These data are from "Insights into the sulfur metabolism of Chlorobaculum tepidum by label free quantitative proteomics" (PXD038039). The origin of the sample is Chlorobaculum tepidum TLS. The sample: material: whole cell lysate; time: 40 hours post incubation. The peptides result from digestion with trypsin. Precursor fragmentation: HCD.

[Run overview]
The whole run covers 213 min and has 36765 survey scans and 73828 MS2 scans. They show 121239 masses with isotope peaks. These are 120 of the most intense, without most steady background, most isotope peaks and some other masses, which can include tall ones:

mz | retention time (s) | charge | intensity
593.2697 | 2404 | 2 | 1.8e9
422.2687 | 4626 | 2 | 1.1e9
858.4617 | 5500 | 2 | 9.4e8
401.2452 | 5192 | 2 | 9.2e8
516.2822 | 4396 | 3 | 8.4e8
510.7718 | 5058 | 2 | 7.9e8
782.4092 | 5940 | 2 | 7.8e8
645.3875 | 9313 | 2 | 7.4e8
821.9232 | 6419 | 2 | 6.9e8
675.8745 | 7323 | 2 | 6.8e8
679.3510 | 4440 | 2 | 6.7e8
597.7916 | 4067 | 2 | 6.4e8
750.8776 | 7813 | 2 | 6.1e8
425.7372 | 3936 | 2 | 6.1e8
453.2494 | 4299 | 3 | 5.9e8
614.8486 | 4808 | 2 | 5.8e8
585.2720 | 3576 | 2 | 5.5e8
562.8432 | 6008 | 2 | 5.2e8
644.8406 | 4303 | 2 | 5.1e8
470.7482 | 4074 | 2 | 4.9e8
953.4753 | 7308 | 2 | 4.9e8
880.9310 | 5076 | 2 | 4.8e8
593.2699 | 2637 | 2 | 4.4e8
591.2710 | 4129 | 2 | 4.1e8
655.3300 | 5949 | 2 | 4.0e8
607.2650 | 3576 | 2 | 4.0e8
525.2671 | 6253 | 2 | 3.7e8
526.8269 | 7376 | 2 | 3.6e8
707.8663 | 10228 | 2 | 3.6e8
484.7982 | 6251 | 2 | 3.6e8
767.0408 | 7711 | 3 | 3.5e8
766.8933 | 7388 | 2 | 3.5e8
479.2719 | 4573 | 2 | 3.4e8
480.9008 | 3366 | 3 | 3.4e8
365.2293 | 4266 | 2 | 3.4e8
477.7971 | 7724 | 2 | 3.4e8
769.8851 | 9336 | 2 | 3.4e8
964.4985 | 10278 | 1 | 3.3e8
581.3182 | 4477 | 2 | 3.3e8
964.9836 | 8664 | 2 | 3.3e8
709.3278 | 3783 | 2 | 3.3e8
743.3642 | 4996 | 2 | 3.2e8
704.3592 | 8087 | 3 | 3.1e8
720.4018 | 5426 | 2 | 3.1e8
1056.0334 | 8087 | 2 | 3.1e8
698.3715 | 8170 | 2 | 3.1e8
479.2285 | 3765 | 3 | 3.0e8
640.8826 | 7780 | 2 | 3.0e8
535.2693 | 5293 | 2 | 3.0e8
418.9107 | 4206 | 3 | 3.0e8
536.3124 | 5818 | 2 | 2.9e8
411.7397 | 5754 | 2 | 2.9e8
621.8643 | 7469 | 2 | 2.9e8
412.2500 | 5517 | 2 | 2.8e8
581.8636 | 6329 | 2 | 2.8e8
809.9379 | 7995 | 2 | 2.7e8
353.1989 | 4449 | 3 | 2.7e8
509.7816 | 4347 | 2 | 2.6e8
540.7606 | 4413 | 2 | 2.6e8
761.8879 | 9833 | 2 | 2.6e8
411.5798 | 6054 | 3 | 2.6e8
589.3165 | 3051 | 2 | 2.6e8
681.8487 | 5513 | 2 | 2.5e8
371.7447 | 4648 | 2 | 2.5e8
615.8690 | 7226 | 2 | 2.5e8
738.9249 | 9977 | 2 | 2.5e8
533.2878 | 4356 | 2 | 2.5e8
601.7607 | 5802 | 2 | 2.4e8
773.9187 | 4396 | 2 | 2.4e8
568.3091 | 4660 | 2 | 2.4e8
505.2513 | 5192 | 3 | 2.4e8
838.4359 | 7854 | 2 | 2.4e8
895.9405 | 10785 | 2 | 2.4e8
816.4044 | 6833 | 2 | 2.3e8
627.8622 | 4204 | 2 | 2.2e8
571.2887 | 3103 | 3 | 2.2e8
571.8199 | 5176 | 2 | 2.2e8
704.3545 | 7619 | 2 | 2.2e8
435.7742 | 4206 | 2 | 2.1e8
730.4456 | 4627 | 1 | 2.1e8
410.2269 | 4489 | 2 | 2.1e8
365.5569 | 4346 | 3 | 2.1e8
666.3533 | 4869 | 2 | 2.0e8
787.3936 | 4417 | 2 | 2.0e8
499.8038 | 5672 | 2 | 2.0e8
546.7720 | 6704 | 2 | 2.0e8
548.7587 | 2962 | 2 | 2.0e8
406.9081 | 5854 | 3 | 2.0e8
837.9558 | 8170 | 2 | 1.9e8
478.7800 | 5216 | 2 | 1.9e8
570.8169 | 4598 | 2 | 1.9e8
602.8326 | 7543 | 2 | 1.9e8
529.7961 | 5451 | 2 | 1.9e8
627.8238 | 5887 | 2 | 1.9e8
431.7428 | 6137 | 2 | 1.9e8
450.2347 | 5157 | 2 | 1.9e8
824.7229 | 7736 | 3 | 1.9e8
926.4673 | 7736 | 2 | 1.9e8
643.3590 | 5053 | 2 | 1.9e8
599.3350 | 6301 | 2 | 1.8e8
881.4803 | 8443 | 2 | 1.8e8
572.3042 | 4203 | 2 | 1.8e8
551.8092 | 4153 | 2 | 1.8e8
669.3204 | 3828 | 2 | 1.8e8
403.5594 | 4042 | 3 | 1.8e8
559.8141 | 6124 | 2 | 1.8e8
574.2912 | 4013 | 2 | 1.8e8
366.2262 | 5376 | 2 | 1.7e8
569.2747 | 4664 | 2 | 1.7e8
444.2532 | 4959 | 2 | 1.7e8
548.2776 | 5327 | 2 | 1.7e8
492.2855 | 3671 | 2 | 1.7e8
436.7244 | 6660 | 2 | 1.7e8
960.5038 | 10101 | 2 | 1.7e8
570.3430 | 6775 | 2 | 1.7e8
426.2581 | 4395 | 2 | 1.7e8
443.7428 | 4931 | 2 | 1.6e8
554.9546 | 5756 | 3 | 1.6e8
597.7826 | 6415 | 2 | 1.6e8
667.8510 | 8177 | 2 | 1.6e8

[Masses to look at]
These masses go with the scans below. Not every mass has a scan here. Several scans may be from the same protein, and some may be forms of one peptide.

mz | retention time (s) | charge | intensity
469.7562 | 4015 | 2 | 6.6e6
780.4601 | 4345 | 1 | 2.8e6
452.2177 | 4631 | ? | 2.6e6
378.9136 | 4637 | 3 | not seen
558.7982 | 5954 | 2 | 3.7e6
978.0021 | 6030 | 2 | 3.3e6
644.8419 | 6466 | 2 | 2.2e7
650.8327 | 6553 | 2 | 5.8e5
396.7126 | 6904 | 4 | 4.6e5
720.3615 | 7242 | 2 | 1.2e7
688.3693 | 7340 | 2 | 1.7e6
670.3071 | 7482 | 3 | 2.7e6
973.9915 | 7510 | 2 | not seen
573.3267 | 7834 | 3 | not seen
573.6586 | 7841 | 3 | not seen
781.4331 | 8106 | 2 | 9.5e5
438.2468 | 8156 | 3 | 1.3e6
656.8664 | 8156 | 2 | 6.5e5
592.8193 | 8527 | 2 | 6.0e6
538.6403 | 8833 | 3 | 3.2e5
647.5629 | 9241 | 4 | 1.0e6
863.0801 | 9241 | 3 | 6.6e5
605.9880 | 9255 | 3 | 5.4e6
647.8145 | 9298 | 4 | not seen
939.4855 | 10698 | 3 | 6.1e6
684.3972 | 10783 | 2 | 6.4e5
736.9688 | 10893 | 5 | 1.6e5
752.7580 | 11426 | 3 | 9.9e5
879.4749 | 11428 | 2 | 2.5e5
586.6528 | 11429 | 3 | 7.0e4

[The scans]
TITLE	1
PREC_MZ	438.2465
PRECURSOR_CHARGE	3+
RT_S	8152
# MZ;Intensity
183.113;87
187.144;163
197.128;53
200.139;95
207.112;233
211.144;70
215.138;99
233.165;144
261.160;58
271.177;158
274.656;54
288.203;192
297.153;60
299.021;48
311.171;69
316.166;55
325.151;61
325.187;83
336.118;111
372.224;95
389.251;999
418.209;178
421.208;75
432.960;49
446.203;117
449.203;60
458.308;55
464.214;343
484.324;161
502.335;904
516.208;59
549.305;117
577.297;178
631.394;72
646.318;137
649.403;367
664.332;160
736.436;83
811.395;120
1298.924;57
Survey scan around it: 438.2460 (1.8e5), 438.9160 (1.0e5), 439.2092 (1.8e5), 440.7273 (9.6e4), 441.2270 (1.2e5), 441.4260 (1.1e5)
Possible identities:
  KYGDISFLTLR: almost certain
Labelled peaks:
m/z 288.20: y_2
m/z 389.25: y_3
m/z 502.34: y_4
m/z 649.40: y_5
m/z 736.44: y_6
m/z 464.21: b_4
m/z 577.30: b_5
m/z 664.33: b_6
m/z 811.40: b_7
m/z 271.18: y_2-NH3
m/z 372.22: y_3-NH3
m/z 484.32: y_4-H2O
m/z 631.39: y_5-H2O
m/z 446.20: b_4-H2O
m/z 646.32: b_6-H2O
m/z 549.31: a_5
m/z 187.14: int. LT-CO
m/z 197.13: int. LT-H2O
m/z 215.14: int. LT
m/z 233.17: int. FL-CO
m/z 261.16: int. FL
m/z 336.12: int. YGD
m/z 449.20: int. YGDI

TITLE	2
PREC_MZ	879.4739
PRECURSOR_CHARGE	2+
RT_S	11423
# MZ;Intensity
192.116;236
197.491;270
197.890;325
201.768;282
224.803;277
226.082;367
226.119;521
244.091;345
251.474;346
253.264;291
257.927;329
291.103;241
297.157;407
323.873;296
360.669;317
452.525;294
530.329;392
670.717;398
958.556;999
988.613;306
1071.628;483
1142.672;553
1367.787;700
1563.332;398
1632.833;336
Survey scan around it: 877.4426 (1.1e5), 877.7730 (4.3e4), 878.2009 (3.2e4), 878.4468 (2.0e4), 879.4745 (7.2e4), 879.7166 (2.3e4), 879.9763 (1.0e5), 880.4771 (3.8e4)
Possible identities:
  ENFPQAISLLDELLR: highly likely
Labelled peaks:
m/z 530.33: y_4
m/z 958.56: y_8
m/z 1071.63: y_9
m/z 1142.67: y_10
m/z 1367.79: y_12
m/z 244.09: b_2
m/z 226.08: b_2-H2O
m/z 297.16: int. PQA

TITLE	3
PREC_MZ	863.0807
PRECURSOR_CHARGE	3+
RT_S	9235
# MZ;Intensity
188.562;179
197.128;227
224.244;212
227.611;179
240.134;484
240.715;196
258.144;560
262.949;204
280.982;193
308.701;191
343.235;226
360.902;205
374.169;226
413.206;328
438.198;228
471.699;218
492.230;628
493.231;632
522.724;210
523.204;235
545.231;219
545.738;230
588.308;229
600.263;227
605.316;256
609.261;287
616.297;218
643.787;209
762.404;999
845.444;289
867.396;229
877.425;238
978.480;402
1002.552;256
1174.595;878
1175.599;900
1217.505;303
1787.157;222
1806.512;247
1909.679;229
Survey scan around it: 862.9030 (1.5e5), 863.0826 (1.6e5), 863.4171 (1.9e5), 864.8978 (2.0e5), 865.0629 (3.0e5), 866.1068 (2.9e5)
Possible identities:
  TM(ox)HHFGQSFQPVPVTDPFEELK: highly likely
Labelled peaks:
m/z 762.40: y_6
m/z 877.43: y_7
m/z 978.48: y_8
m/z 1174.60: y_10
m/z 523.20: b_4
m/z 471.70: b_8^2+
m/z 545.23: b_9^2+
m/z 1217.51: b_10
m/z 609.26: b_10^2+
m/z 600.26: b_10-H2O^2+
m/z 374.17: int. PFE
m/z 616.30: int. PFEEL
m/z 545.74: b_9^2+ M+1
m/z 1175.60: y_10 M+1

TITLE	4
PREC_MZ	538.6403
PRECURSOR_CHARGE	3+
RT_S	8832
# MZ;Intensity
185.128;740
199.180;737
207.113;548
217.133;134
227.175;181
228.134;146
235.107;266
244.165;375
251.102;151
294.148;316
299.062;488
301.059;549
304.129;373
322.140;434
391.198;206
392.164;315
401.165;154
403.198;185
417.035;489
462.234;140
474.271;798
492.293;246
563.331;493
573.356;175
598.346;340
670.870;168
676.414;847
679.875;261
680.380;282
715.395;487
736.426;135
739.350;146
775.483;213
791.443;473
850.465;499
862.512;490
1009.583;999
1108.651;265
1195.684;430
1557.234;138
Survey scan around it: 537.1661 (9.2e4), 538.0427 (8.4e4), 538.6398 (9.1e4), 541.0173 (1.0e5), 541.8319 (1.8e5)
Possible identities:
  ALAYSVFSVYRLPK: almost certain
Labelled peaks:
m/z 244.17: y_2
m/z 676.41: y_5
m/z 775.48: y_6
m/z 862.51: y_7
m/z 1009.58: y_8
m/z 1108.65: y_9
m/z 1195.68: y_10
m/z 598.35: y_10^2+
m/z 679.88: y_11^2+
m/z 715.40: y_12^2+
m/z 185.13: b_2
m/z 670.87: y_11-H2O^2+
m/z 304.13: int. AYS-H2O
m/z 322.14: int. AYS
m/z 680.38: y_11^2+ M+1

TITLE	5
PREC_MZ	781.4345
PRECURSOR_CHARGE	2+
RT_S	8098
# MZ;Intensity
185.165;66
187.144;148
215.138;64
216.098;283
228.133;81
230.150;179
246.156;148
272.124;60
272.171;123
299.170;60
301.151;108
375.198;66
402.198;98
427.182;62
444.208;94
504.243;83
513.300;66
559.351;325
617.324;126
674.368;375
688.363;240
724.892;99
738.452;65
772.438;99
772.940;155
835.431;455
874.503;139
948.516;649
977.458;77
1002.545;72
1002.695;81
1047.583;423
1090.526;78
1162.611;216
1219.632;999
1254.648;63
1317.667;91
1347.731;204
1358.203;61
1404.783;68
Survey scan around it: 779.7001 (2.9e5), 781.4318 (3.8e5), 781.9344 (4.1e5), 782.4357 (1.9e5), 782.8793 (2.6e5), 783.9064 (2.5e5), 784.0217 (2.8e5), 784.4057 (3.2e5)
Possible identities:
  ITKGDVLFALEEAR: almost certain
Labelled peaks:
m/z 246.16: y_2
m/z 375.20: y_3
m/z 504.24: y_4
m/z 617.32: y_5
m/z 688.36: y_6
m/z 835.43: y_7
m/z 948.52: y_8
m/z 1047.58: y_9
m/z 1162.61: y_10
m/z 1219.63: y_11
m/z 1347.73: y_12
m/z 674.37: y_12^2+
m/z 724.89: y_13^2+
m/z 215.14: b_2
m/z 874.50: b_8
m/z 187.14: a_2
m/z 230.15: int. TK
m/z 272.12: int. GDV
m/z 301.15: int. KGD
m/z 402.20: int. TKGD

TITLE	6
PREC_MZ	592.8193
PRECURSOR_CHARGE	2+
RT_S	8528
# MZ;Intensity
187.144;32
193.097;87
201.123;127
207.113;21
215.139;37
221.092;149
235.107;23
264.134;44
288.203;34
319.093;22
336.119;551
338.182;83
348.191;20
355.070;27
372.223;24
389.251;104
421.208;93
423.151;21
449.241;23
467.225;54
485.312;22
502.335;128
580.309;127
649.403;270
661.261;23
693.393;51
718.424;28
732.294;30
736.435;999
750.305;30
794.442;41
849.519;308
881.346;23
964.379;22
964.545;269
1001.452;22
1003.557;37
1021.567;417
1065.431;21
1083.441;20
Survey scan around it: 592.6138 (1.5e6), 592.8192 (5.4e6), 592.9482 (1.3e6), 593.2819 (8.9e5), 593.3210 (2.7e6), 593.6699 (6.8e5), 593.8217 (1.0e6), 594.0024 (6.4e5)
Against scan 1, the neutral mass is about 128.09 Da lighter. The peaks in common include scan 1's y_2, y_3, y_4, y_5 and y_6. Shifted by that mass: that scan's b_4 to 336.12 (b_3 here).
Possible identities:
  YGDISFLTLR: almost certain
Labelled peaks:
m/z 288.20: y_2
m/z 389.25: y_3
m/z 502.34: y_4
m/z 649.40: y_5
m/z 736.44: y_6
m/z 849.52: y_7
m/z 964.55: y_8
m/z 1021.57: y_9
m/z 221.09: b_2
m/z 336.12: b_3
m/z 372.22: y_3-NH3
m/z 485.31: y_4-NH3
m/z 718.42: y_6-H2O
m/z 1003.56: y_9-H2O
m/z 193.10: a_2
m/z 187.14: int. LT-CO
m/z 201.12: int. IS
m/z 207.11: int. SF-CO
m/z 215.14: int. LT
m/z 235.11: int. SF
m/z 348.19: int. ISF
m/z 449.24: int. SFLT

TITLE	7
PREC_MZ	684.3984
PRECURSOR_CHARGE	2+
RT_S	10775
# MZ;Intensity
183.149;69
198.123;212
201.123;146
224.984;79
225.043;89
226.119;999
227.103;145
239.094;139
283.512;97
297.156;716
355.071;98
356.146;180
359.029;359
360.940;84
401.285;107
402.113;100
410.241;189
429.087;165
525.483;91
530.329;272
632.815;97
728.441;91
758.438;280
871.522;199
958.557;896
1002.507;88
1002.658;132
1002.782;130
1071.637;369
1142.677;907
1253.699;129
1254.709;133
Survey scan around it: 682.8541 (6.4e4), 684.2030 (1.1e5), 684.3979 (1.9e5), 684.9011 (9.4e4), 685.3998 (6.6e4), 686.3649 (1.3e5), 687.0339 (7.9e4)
Against scan 2, this peptide measures about 390.15 Da lighter. Shared peaks include scan 2's y_4, y_8, y_9 and y_10.
Possible identities:
  PQAISLLDELLR: almost certain
Labelled peaks:
m/z 401.29: y_3
m/z 530.33: y_4
m/z 758.44: y_6
m/z 871.52: y_7
m/z 958.56: y_8
m/z 1071.64: y_9
m/z 1142.68: y_10
m/z 226.12: b_2
m/z 297.16: b_3
m/z 410.24: b_4
m/z 1253.70: y_11-NH3
m/z 198.12: a_2
m/z 201.12: int. IS
m/z 1254.71: y_11-NH3 M+1

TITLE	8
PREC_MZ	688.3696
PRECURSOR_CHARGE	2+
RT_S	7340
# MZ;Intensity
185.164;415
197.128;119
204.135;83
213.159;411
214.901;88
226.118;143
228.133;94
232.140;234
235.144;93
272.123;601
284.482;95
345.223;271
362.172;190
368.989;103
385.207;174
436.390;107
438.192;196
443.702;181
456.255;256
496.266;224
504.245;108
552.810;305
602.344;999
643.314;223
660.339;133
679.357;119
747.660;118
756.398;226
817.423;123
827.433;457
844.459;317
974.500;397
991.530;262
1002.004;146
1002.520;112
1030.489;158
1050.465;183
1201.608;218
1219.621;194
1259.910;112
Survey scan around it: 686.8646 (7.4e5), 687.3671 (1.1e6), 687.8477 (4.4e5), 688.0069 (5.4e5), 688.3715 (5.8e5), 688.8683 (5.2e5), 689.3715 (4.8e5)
Possible identities:
  GDVLFALEEARR: almost certain
Labelled peaks:
m/z 660.34: y_5
m/z 844.46: y_7
m/z 991.53: y_8
m/z 496.27: y_8^2+
m/z 552.81: y_9^2+
m/z 602.34: y_10^2+
m/z 272.12: b_3
m/z 385.21: b_4
m/z 1201.61: b_11
m/z 643.31: y_5-NH3
m/z 756.40: y_6-NH3
m/z 827.43: b_8-H2O
m/z 679.36: prec-H2O^2+
m/z 185.16: int. VL-CO
m/z 213.16: int. VL

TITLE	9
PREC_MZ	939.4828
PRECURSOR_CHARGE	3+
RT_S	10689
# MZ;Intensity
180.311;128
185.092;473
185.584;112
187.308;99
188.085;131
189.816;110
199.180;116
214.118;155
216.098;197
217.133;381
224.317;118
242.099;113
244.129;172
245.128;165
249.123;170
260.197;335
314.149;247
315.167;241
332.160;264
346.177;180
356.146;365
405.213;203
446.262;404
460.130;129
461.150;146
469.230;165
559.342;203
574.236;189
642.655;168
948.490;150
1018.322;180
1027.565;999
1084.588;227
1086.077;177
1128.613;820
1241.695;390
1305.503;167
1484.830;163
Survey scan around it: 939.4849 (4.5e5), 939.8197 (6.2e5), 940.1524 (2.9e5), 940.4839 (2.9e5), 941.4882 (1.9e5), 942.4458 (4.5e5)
Possible identities:
  SPFTNVLSDEEIDKLTPEELLGEIK: highly likely
Labelled peaks:
m/z 260.20: y_2
m/z 446.26: y_4
m/z 559.34: y_5
m/z 1027.57: y_9
m/z 1128.61: y_10
m/z 1241.70: y_11
m/z 1484.83: y_13
m/z 1086.08: y_19^2+
m/z 185.09: b_2
m/z 332.16: b_3
m/z 314.15: b_3-H2O
m/z 214.12: int. NV
m/z 216.10: int. TN
m/z 217.13: int. PF-CO
m/z 244.13: int. DK
m/z 245.13: int. PF
m/z 249.12: int. FT
m/z 315.17: int. TNV
m/z 346.18: int. PFT
m/z 356.15: int. PEE
m/z 461.15: int. SDEE
m/z 469.23: int. PEEL

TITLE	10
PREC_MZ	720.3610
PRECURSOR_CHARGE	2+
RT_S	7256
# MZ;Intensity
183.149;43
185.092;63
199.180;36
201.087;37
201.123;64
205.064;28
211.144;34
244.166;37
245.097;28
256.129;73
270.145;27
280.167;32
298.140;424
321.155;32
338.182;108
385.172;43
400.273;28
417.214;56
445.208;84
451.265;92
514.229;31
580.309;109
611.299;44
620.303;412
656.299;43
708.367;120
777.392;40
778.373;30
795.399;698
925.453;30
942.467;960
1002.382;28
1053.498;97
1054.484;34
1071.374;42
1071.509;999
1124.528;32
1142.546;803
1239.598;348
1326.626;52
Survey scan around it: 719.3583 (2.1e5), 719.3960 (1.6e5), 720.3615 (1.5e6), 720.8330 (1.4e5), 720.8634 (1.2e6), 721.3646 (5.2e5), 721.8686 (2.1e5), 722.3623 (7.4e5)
Possible identities:
  LSPAEFSQELYR: almost certain
Labelled peaks:
m/z 338.18: y_2
m/z 451.27: y_3
m/z 580.31: y_4
m/z 708.37: y_5
m/z 795.40: y_6
m/z 942.47: y_7
m/z 1071.51: y_8
m/z 1142.55: y_9
m/z 1239.60: y_10
m/z 620.30: y_10^2+
m/z 1326.63: y_11
m/z 201.12: b_2
m/z 321.16: y_2-NH3
m/z 777.39: y_6-H2O
m/z 778.37: y_6-NH3
m/z 1053.50: y_8-H2O
m/z 1054.48: y_8-NH3
m/z 1124.53: y_9-H2O
m/z 611.30: y_10-H2O^2+
m/z 280.17: b_3-H2O
m/z 185.09: int. SP
m/z 201.09: int. AE
m/z 256.13: int. SPA
m/z 298.14: int. PAE
m/z 385.17: int. SPAE
m/z 445.21: int. PAEF

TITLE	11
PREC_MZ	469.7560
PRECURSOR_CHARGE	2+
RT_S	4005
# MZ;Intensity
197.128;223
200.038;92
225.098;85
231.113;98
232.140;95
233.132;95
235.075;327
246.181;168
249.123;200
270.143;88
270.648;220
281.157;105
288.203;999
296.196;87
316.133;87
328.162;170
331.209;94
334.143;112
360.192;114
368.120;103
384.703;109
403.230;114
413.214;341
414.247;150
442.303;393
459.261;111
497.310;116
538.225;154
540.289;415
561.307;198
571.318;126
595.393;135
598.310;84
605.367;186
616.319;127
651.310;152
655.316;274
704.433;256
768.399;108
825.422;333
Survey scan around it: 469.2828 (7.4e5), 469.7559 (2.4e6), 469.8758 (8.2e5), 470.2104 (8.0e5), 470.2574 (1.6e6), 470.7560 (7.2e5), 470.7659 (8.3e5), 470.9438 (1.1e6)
Possible identities:
  LGLDHDIR: almost certain
Labelled peaks:
m/z 288.20: y_2
m/z 403.23: y_3
m/z 540.29: y_4
m/z 270.65: y_4^2+
m/z 655.32: y_5
m/z 328.16: y_5^2+
m/z 768.40: y_6
m/z 384.70: y_6^2+
m/z 825.42: y_7
m/z 413.21: y_7^2+
m/z 651.31: b_6
m/z 368.12: int. DHD

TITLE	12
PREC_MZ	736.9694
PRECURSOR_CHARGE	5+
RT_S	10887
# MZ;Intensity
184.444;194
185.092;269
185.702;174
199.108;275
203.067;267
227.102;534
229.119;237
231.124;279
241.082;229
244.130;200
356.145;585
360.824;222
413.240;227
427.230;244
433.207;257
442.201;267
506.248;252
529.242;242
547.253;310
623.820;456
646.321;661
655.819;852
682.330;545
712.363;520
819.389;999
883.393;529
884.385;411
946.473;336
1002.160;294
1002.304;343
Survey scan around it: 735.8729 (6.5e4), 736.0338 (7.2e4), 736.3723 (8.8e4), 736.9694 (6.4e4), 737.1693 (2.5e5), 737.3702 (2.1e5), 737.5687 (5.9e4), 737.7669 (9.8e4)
Possible identities:
  SPFTNVLSDEEIDKLTPEELLGEIKHFM(ox)NYR: highly likely
Labelled peaks:
m/z 883.39: y_6
m/z 442.20: y_6^2+
m/z 506.25: y_7^2+
m/z 655.82: y_10^2+
m/z 712.36: y_11^2+
m/z 946.47: y_15^2+
m/z 185.09: b_2
m/z 433.21: b_4
m/z 547.25: b_5
m/z 646.32: b_6
m/z 682.33: y_5-CH4SO
m/z 819.39: y_6-CH4SO
m/z 623.82: y_10-CH4SO^2+
m/z 529.24: b_5-H2O
m/z 199.11: int. TP
m/z 203.07: int. SD
m/z 227.10: int. PE
m/z 229.12: int. ID
m/z 244.13: int. DK
m/z 356.15: int. PEE
m/z 413.24: int. ELLG

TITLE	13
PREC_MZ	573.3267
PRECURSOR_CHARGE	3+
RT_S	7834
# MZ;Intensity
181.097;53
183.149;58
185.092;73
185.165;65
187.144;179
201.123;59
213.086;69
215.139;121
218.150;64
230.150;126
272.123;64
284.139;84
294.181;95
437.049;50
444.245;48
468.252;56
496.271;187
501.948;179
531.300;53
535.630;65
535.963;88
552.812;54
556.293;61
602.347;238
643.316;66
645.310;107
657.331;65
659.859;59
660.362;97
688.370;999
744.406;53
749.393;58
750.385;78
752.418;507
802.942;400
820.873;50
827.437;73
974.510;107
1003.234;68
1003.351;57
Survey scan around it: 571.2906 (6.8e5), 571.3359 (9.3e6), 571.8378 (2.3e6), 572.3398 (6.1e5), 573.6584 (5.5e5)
Against scan 5, the neutral mass is about 156.10 Da heavier. Shared peaks include scan 5's b_2. Moved by the same mass, divided by the ion's charge: that scan's y_3 to 531.30 (y_4 here), y_12^2+ to 752.42 (y_13^2+ here), y_13^2+ to 802.94 (y_14^2+ here).
Possible identities:
  ITKGDVLFALEEARR: almost certain
Labelled peaks:
m/z 531.30: y_4
m/z 496.27: y_8^2+
m/z 552.81: y_9^2+
m/z 602.35: y_10^2+
m/z 659.86: y_11^2+
m/z 688.37: y_12^2+
m/z 752.42: y_13^2+
m/z 501.95: y_13^3+
m/z 802.94: y_14^2+
m/z 535.63: y_14^3+
m/z 215.14: b_2
m/z 643.32: y_5-NH3
m/z 827.44: y_7-NH3
m/z 974.51: y_8-NH3
m/z 187.14: a_2
m/z 230.15: int. TK
m/z 272.12: int. GDV
m/z 535.96: y_14^3+ M+1

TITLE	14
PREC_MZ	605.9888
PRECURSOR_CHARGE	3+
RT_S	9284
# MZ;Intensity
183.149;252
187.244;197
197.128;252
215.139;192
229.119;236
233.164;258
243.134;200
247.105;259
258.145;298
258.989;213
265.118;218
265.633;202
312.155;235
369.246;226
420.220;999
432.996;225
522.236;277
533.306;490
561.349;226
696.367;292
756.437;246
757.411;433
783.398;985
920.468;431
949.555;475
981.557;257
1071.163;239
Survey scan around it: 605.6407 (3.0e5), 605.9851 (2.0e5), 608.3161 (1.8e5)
Possible identities:
  KIDTALDYLSYLGTSR: highly likely
Labelled peaks:
m/z 420.22: y_4
m/z 533.31: y_5
m/z 696.37: y_6
m/z 783.40: y_7
m/z 757.41: b_7
m/z 920.47: b_8
m/z 229.12: int. ID

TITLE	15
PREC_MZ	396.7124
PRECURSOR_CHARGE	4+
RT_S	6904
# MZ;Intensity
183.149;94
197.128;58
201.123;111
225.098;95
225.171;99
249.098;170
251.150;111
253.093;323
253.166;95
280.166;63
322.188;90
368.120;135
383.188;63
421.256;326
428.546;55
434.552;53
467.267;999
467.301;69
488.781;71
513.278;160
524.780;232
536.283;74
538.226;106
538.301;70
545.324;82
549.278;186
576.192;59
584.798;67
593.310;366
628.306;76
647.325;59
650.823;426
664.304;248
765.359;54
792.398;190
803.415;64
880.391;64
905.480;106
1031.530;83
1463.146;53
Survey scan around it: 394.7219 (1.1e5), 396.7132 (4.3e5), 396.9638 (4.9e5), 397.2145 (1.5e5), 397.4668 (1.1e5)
Possible identities:
  LGLDHDIRQDVFR: almost certain
Labelled peaks:
m/z 322.19: y_2
m/z 421.26: y_3
m/z 467.27: y_7^2+
m/z 593.31: y_9^2+
m/z 650.82: y_10^2+
m/z 536.28: b_5
m/z 524.78: b_9^2+
m/z 803.42: y_6-NH3
m/z 584.80: y_9-NH3^2+
m/z 1031.53: b_9-NH3
m/z 225.10: int. DH-CO
m/z 253.09: int. DH
m/z 368.12: int. DHD
m/z 513.28: int. DIRQ

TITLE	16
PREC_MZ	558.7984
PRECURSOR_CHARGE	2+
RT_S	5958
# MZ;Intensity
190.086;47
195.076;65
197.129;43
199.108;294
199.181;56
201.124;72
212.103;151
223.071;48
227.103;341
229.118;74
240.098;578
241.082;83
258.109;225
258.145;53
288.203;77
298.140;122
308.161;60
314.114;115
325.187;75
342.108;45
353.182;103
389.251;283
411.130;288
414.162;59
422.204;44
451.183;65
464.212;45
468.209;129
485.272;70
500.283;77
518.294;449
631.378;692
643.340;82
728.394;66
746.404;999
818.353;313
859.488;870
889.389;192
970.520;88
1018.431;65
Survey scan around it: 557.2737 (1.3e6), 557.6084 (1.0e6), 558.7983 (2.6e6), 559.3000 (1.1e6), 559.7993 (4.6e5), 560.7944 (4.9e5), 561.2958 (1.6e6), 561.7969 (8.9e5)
Possible identities:
  EQLDLETLR: almost certain
Labelled peaks:
m/z 288.20: y_2
m/z 389.25: y_3
m/z 518.29: y_4
m/z 631.38: y_5
m/z 746.40: y_6
m/z 859.49: y_7
m/z 258.11: b_2
m/z 500.28: y_4-H2O
m/z 728.39: y_6-H2O
m/z 970.52: y_8-NH3
m/z 485.27: y_8-H2O^2+
m/z 240.10: b_2-H2O
m/z 241.08: b_2-NH3
m/z 353.18: b_3-H2O
m/z 468.21: b_4-H2O
m/z 201.12: int. LD-CO
m/z 229.12: int. LD

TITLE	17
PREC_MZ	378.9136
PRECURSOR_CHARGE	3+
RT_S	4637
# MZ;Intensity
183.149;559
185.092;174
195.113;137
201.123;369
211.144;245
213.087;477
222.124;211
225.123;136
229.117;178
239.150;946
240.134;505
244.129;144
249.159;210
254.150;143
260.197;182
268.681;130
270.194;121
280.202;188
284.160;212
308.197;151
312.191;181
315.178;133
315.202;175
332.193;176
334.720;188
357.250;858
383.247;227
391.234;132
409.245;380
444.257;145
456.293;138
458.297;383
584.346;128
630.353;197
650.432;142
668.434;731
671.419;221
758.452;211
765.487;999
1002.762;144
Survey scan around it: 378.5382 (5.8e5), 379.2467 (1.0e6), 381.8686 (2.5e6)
Possible identities:
  IQKPPITPIK: almost certain
Labelled peaks:
m/z 260.20: y_2
m/z 357.25: y_3
m/z 458.30: y_4
m/z 668.43: y_6
m/z 334.72: y_6^2+
m/z 765.49: y_7
m/z 383.25: y_7^2+
m/z 225.12: b_2-NH3
m/z 308.20: int. PPI
m/z 312.19: int. PIT
m/z 409.25: int. PPIT

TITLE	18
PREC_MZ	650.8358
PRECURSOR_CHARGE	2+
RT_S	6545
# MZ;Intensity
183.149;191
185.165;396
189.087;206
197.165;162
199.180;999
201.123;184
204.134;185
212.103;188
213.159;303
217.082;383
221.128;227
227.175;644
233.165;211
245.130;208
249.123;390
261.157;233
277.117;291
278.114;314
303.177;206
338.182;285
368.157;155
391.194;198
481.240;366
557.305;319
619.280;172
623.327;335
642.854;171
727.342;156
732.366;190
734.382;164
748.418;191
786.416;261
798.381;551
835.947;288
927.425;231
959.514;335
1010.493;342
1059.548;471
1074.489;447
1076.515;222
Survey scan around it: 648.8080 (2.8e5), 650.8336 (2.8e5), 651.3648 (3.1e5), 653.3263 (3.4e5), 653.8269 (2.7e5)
Possible identities:
  ILFEAM(ox)VNYGK: almost certain
Labelled peaks:
m/z 204.13: y_2
m/z 481.24: y_4
m/z 727.34: y_6
m/z 798.38: y_7
m/z 927.43: y_8
m/z 1074.49: y_9
m/z 227.18: b_2
m/z 734.38: y_7-CH4SO
m/z 1010.49: y_9-CH4SO
m/z 199.18: a_2

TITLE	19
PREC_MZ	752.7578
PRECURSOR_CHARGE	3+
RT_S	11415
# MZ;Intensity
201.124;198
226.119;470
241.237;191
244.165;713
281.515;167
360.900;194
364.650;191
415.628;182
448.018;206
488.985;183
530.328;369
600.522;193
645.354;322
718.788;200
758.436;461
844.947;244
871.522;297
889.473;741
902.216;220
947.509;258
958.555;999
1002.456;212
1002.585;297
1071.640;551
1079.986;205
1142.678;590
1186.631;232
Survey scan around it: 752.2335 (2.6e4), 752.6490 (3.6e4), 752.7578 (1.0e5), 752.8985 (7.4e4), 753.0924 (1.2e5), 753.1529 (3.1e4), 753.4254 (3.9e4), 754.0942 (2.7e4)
Relative to scan 2, the neutral mass is about 498.32 Da heavier. Shared peaks include scan 2's y_4, y_8, y_9 and y_10.
Possible identities:
  LSGLKENFPQAISLLDELLR: highly likely
Labelled peaks:
m/z 530.33: y_4
m/z 645.35: y_5
m/z 758.44: y_6
m/z 871.52: y_7
m/z 958.56: y_8
m/z 1071.64: y_9
m/z 1142.68: y_10
m/z 201.12: b_2
m/z 889.47: b_8
m/z 226.12: int. PQ

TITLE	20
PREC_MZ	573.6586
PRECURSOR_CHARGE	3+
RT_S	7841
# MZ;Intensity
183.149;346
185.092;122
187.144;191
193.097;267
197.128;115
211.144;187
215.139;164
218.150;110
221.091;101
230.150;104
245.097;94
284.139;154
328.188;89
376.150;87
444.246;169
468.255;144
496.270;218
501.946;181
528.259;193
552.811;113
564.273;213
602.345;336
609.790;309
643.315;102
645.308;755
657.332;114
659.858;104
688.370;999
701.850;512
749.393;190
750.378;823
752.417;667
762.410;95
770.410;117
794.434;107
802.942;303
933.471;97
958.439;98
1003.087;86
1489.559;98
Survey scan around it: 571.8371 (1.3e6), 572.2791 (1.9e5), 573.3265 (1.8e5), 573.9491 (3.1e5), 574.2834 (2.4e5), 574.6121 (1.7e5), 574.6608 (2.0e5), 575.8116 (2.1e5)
Possible identities:
  ITKGDVLFALEEARR picked at isotope +1: almost certain
Labelled peaks:
m/z 496.27: y_8^2+
m/z 552.81: y_9^2+
m/z 602.35: y_10^2+
m/z 659.86: y_11^2+
m/z 688.37: y_12^2+
m/z 752.42: y_13^2+
m/z 501.95: y_13^3+
m/z 802.94: y_14^2+
m/z 215.14: b_2
m/z 643.32: y_5-NH3
m/z 794.43: y_14-NH3^2+
m/z 197.13: b_2-H2O
m/z 187.14: a_2
m/z 328.19: int. DVL

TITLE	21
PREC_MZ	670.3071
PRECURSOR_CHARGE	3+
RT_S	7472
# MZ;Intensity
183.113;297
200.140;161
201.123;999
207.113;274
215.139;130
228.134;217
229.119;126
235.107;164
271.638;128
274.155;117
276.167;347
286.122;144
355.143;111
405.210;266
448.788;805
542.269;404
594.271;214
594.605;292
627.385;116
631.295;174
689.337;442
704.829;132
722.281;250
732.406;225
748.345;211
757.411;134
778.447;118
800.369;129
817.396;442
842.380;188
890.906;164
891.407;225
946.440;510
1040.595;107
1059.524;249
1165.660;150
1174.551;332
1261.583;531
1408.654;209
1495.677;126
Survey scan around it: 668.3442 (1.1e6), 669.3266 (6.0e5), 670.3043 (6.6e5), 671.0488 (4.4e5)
Possible identities:
  EVPGMSFSDIEQFHETR: almost certain
Labelled peaks:
m/z 276.17: y_2
m/z 405.21: y_3
m/z 542.27: y_4
m/z 271.64: y_4^2+
m/z 689.34: y_5
m/z 817.40: y_6
m/z 946.44: y_7
m/z 1059.52: y_8
m/z 1174.55: y_9
m/z 1261.58: y_10
m/z 631.30: y_10^2+
m/z 1408.65: y_11
m/z 704.83: y_11^2+
m/z 1495.68: y_12
m/z 842.38: y_14^2+
m/z 890.91: y_15^2+
m/z 594.27: y_15^3+
m/z 229.12: b_2
m/z 800.37: y_6-NH3
m/z 201.12: a_2
m/z 207.11: int. SF-CO
m/z 235.11: int. SF
m/z 286.12: int. PGM
m/z 594.61: y_15^3+ M+1
m/z 891.41: y_15^2+ M+1

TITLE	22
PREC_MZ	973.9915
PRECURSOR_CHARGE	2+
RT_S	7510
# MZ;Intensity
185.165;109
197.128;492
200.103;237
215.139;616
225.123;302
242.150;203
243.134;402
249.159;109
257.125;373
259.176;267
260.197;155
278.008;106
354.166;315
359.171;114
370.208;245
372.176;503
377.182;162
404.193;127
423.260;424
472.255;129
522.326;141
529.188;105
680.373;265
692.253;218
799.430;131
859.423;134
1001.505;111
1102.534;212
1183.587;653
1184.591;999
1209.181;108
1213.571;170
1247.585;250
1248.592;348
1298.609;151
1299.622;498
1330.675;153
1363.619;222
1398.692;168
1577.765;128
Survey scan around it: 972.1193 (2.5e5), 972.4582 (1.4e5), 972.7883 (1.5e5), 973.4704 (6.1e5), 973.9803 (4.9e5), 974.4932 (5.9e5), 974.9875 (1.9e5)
Possible identities:
  LGAQFTVQTSDNYVYLK: highly likely
Labelled peaks:
m/z 260.20: y_2
m/z 423.26: y_3
m/z 522.33: y_4
m/z 799.43: y_6
m/z 1001.51: y_8
m/z 1102.53: y_9
m/z 1577.77: y_13
m/z 242.15: b_3
m/z 370.21: b_4
m/z 1213.57: y_10-NH3

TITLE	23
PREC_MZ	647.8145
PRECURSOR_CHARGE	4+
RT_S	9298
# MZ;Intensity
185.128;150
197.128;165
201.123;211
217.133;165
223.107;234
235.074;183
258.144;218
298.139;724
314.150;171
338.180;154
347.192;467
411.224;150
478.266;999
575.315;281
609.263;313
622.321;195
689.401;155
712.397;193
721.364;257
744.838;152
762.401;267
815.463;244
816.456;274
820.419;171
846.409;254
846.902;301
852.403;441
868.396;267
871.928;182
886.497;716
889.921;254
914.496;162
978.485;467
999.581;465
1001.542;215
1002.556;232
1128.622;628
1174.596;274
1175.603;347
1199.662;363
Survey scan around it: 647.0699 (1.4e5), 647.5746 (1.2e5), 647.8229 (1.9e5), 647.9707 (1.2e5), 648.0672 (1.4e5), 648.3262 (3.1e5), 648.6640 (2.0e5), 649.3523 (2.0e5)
Possible identities:
  TM(ox)HHFGQSFQPVPVTDPFEELK picked at isotope +1: about even
Labelled peaks:
m/z 762.40: y_6
m/z 978.49: y_8
m/z 1174.60: y_10
m/z 609.26: b_10^2+
m/z 846.90: b_15-H2O^2+
m/z 1175.60: y_10 M+1

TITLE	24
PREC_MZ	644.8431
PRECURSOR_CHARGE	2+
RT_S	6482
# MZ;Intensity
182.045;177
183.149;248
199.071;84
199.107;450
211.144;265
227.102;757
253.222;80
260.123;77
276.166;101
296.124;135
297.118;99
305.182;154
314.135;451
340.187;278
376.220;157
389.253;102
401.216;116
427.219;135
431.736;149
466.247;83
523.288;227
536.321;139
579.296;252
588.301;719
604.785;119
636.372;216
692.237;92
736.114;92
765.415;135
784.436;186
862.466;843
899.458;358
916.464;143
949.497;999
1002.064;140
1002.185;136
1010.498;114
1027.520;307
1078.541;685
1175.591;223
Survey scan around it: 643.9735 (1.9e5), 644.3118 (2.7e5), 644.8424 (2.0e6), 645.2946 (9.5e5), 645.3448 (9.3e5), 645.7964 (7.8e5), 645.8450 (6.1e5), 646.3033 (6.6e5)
Possible identities:
  LPESPELFASAK: almost certain
Labelled peaks:
m/z 305.18: y_3
m/z 376.22: y_4
m/z 523.29: y_5
m/z 636.37: y_6
m/z 765.42: y_7
m/z 862.47: y_8
m/z 431.74: y_8^2+
m/z 949.50: y_9
m/z 1078.54: y_10
m/z 1175.59: y_11
m/z 588.30: y_11^2+
m/z 211.14: b_2
m/z 340.19: b_3
m/z 427.22: b_4
m/z 466.25: y_9-H2O^2+
m/z 579.30: y_11-H2O^2+
m/z 183.15: a_2
m/z 199.11: int. PE-CO
m/z 227.10: int. PE
m/z 296.12: int. PES-H2O
m/z 314.14: int. PES
Looks chimeric with: DM(ox)QDTFFITR/2 at m/z 645.30, with y_2 276.17, y_3 389.25, y_4 536.32, y_6 784.44, y_7 899.46, y_8 1027.52

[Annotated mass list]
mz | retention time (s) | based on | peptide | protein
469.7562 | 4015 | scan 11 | LGLDHDIR | Peptidase, M16 family (Q8KC77)
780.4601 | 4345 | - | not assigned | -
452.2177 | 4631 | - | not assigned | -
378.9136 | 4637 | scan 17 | IQKPPITPIK | Peptidase, M16 family (Q8KC77)
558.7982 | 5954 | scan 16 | EQLDLETLR | Peptidase, M16 family (Q8KC77)
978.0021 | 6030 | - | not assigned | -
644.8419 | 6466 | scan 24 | LPESPELFASAK | Peptidase, M16 family (Q8KC77)
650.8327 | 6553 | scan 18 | ILFEAM(ox)VNYGK | Peptidase, M16 family (Q8KC77)
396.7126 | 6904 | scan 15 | LGLDHDIRQDVFR | Peptidase, M16 family (Q8KC77)
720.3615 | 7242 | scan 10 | LSPAEFSQELYR | Peptidase, M16 family (Q8KC77)
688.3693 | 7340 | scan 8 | GDVLFALEEARR | Peptidase, M16 family (Q8KC77)
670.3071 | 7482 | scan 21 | EVPGMSFSDIEQFHETR | Peptidase, M16 family (Q8KC77)
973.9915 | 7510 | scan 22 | LGAQFTVQTSDNYVYLK | Peptidase, M16 family (Q8KC77)
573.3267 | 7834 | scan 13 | ITKGDVLFALEEARR | Peptidase, M16 family (Q8KC77)
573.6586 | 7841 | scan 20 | ITKGDVLFALEEARR picked at isotope +1 | Peptidase, M16 family (Q8KC77)
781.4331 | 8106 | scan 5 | ITKGDVLFALEEAR | Peptidase, M16 family (Q8KC77)
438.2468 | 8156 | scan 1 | KYGDISFLTLR | Peptidase, M16 family (Q8KC77)
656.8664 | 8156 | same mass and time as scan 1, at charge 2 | KYGDISFLTLR | Peptidase, M16 family (Q8KC77)
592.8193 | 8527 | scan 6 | YGDISFLTLR | Peptidase, M16 family (Q8KC77)
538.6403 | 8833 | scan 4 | ALAYSVFSVYRLPK | Peptidase, M16 family (Q8KC77)
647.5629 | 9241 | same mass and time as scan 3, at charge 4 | TM(ox)HHFGQSFQPVPVTDPFEELK | Peptidase, M16 family (Q8KC77)
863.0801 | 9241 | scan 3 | TM(ox)HHFGQSFQPVPVTDPFEELK | Peptidase, M16 family (Q8KC77)
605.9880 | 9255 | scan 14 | KIDTALDYLSYLGTSR | Peptidase, M16 family (Q8KC77)
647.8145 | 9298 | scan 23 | TM(ox)HHFGQSFQPVPVTDPFEELK picked at isotope +1 (uncertain) | Peptidase, M16 family (Q8KC77), if the peptide is right
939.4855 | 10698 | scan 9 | SPFTNVLSDEEIDKLTPEELLGEIK | Peptidase, M16 family (Q8KC77)
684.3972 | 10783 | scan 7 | PQAISLLDELLR | Peptidase, M16 family (Q8KC77)
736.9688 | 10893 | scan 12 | SPFTNVLSDEEIDKLTPEELLGEIKHFM(ox)NYR | Peptidase, M16 family (Q8KC77)
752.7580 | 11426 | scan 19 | LSGLKENFPQAISLLDELLR | Peptidase, M16 family (Q8KC77)
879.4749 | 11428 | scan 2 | ENFPQAISLLDELLR | Peptidase, M16 family (Q8KC77)
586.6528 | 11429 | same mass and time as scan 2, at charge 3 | ENFPQAISLLDELLR | Peptidase, M16 family (Q8KC77)

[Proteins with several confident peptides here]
- Scans 1, 2, 3, 4, 5, 6, 7, 8, 9, 10, 11, 12, 13, 14, 15, 16, 17, 18, 19, 20, 21, 22 and 24: 22 peptides of Peptidase, M16 family (CT1548, Q8KC77). These scans cover residues 486-495, 564-628, 658-668, 673-703, 723-744, 803-816, 849-860, 872-916 and 931-950 of its 955 residues. Scan 23 may belong here too.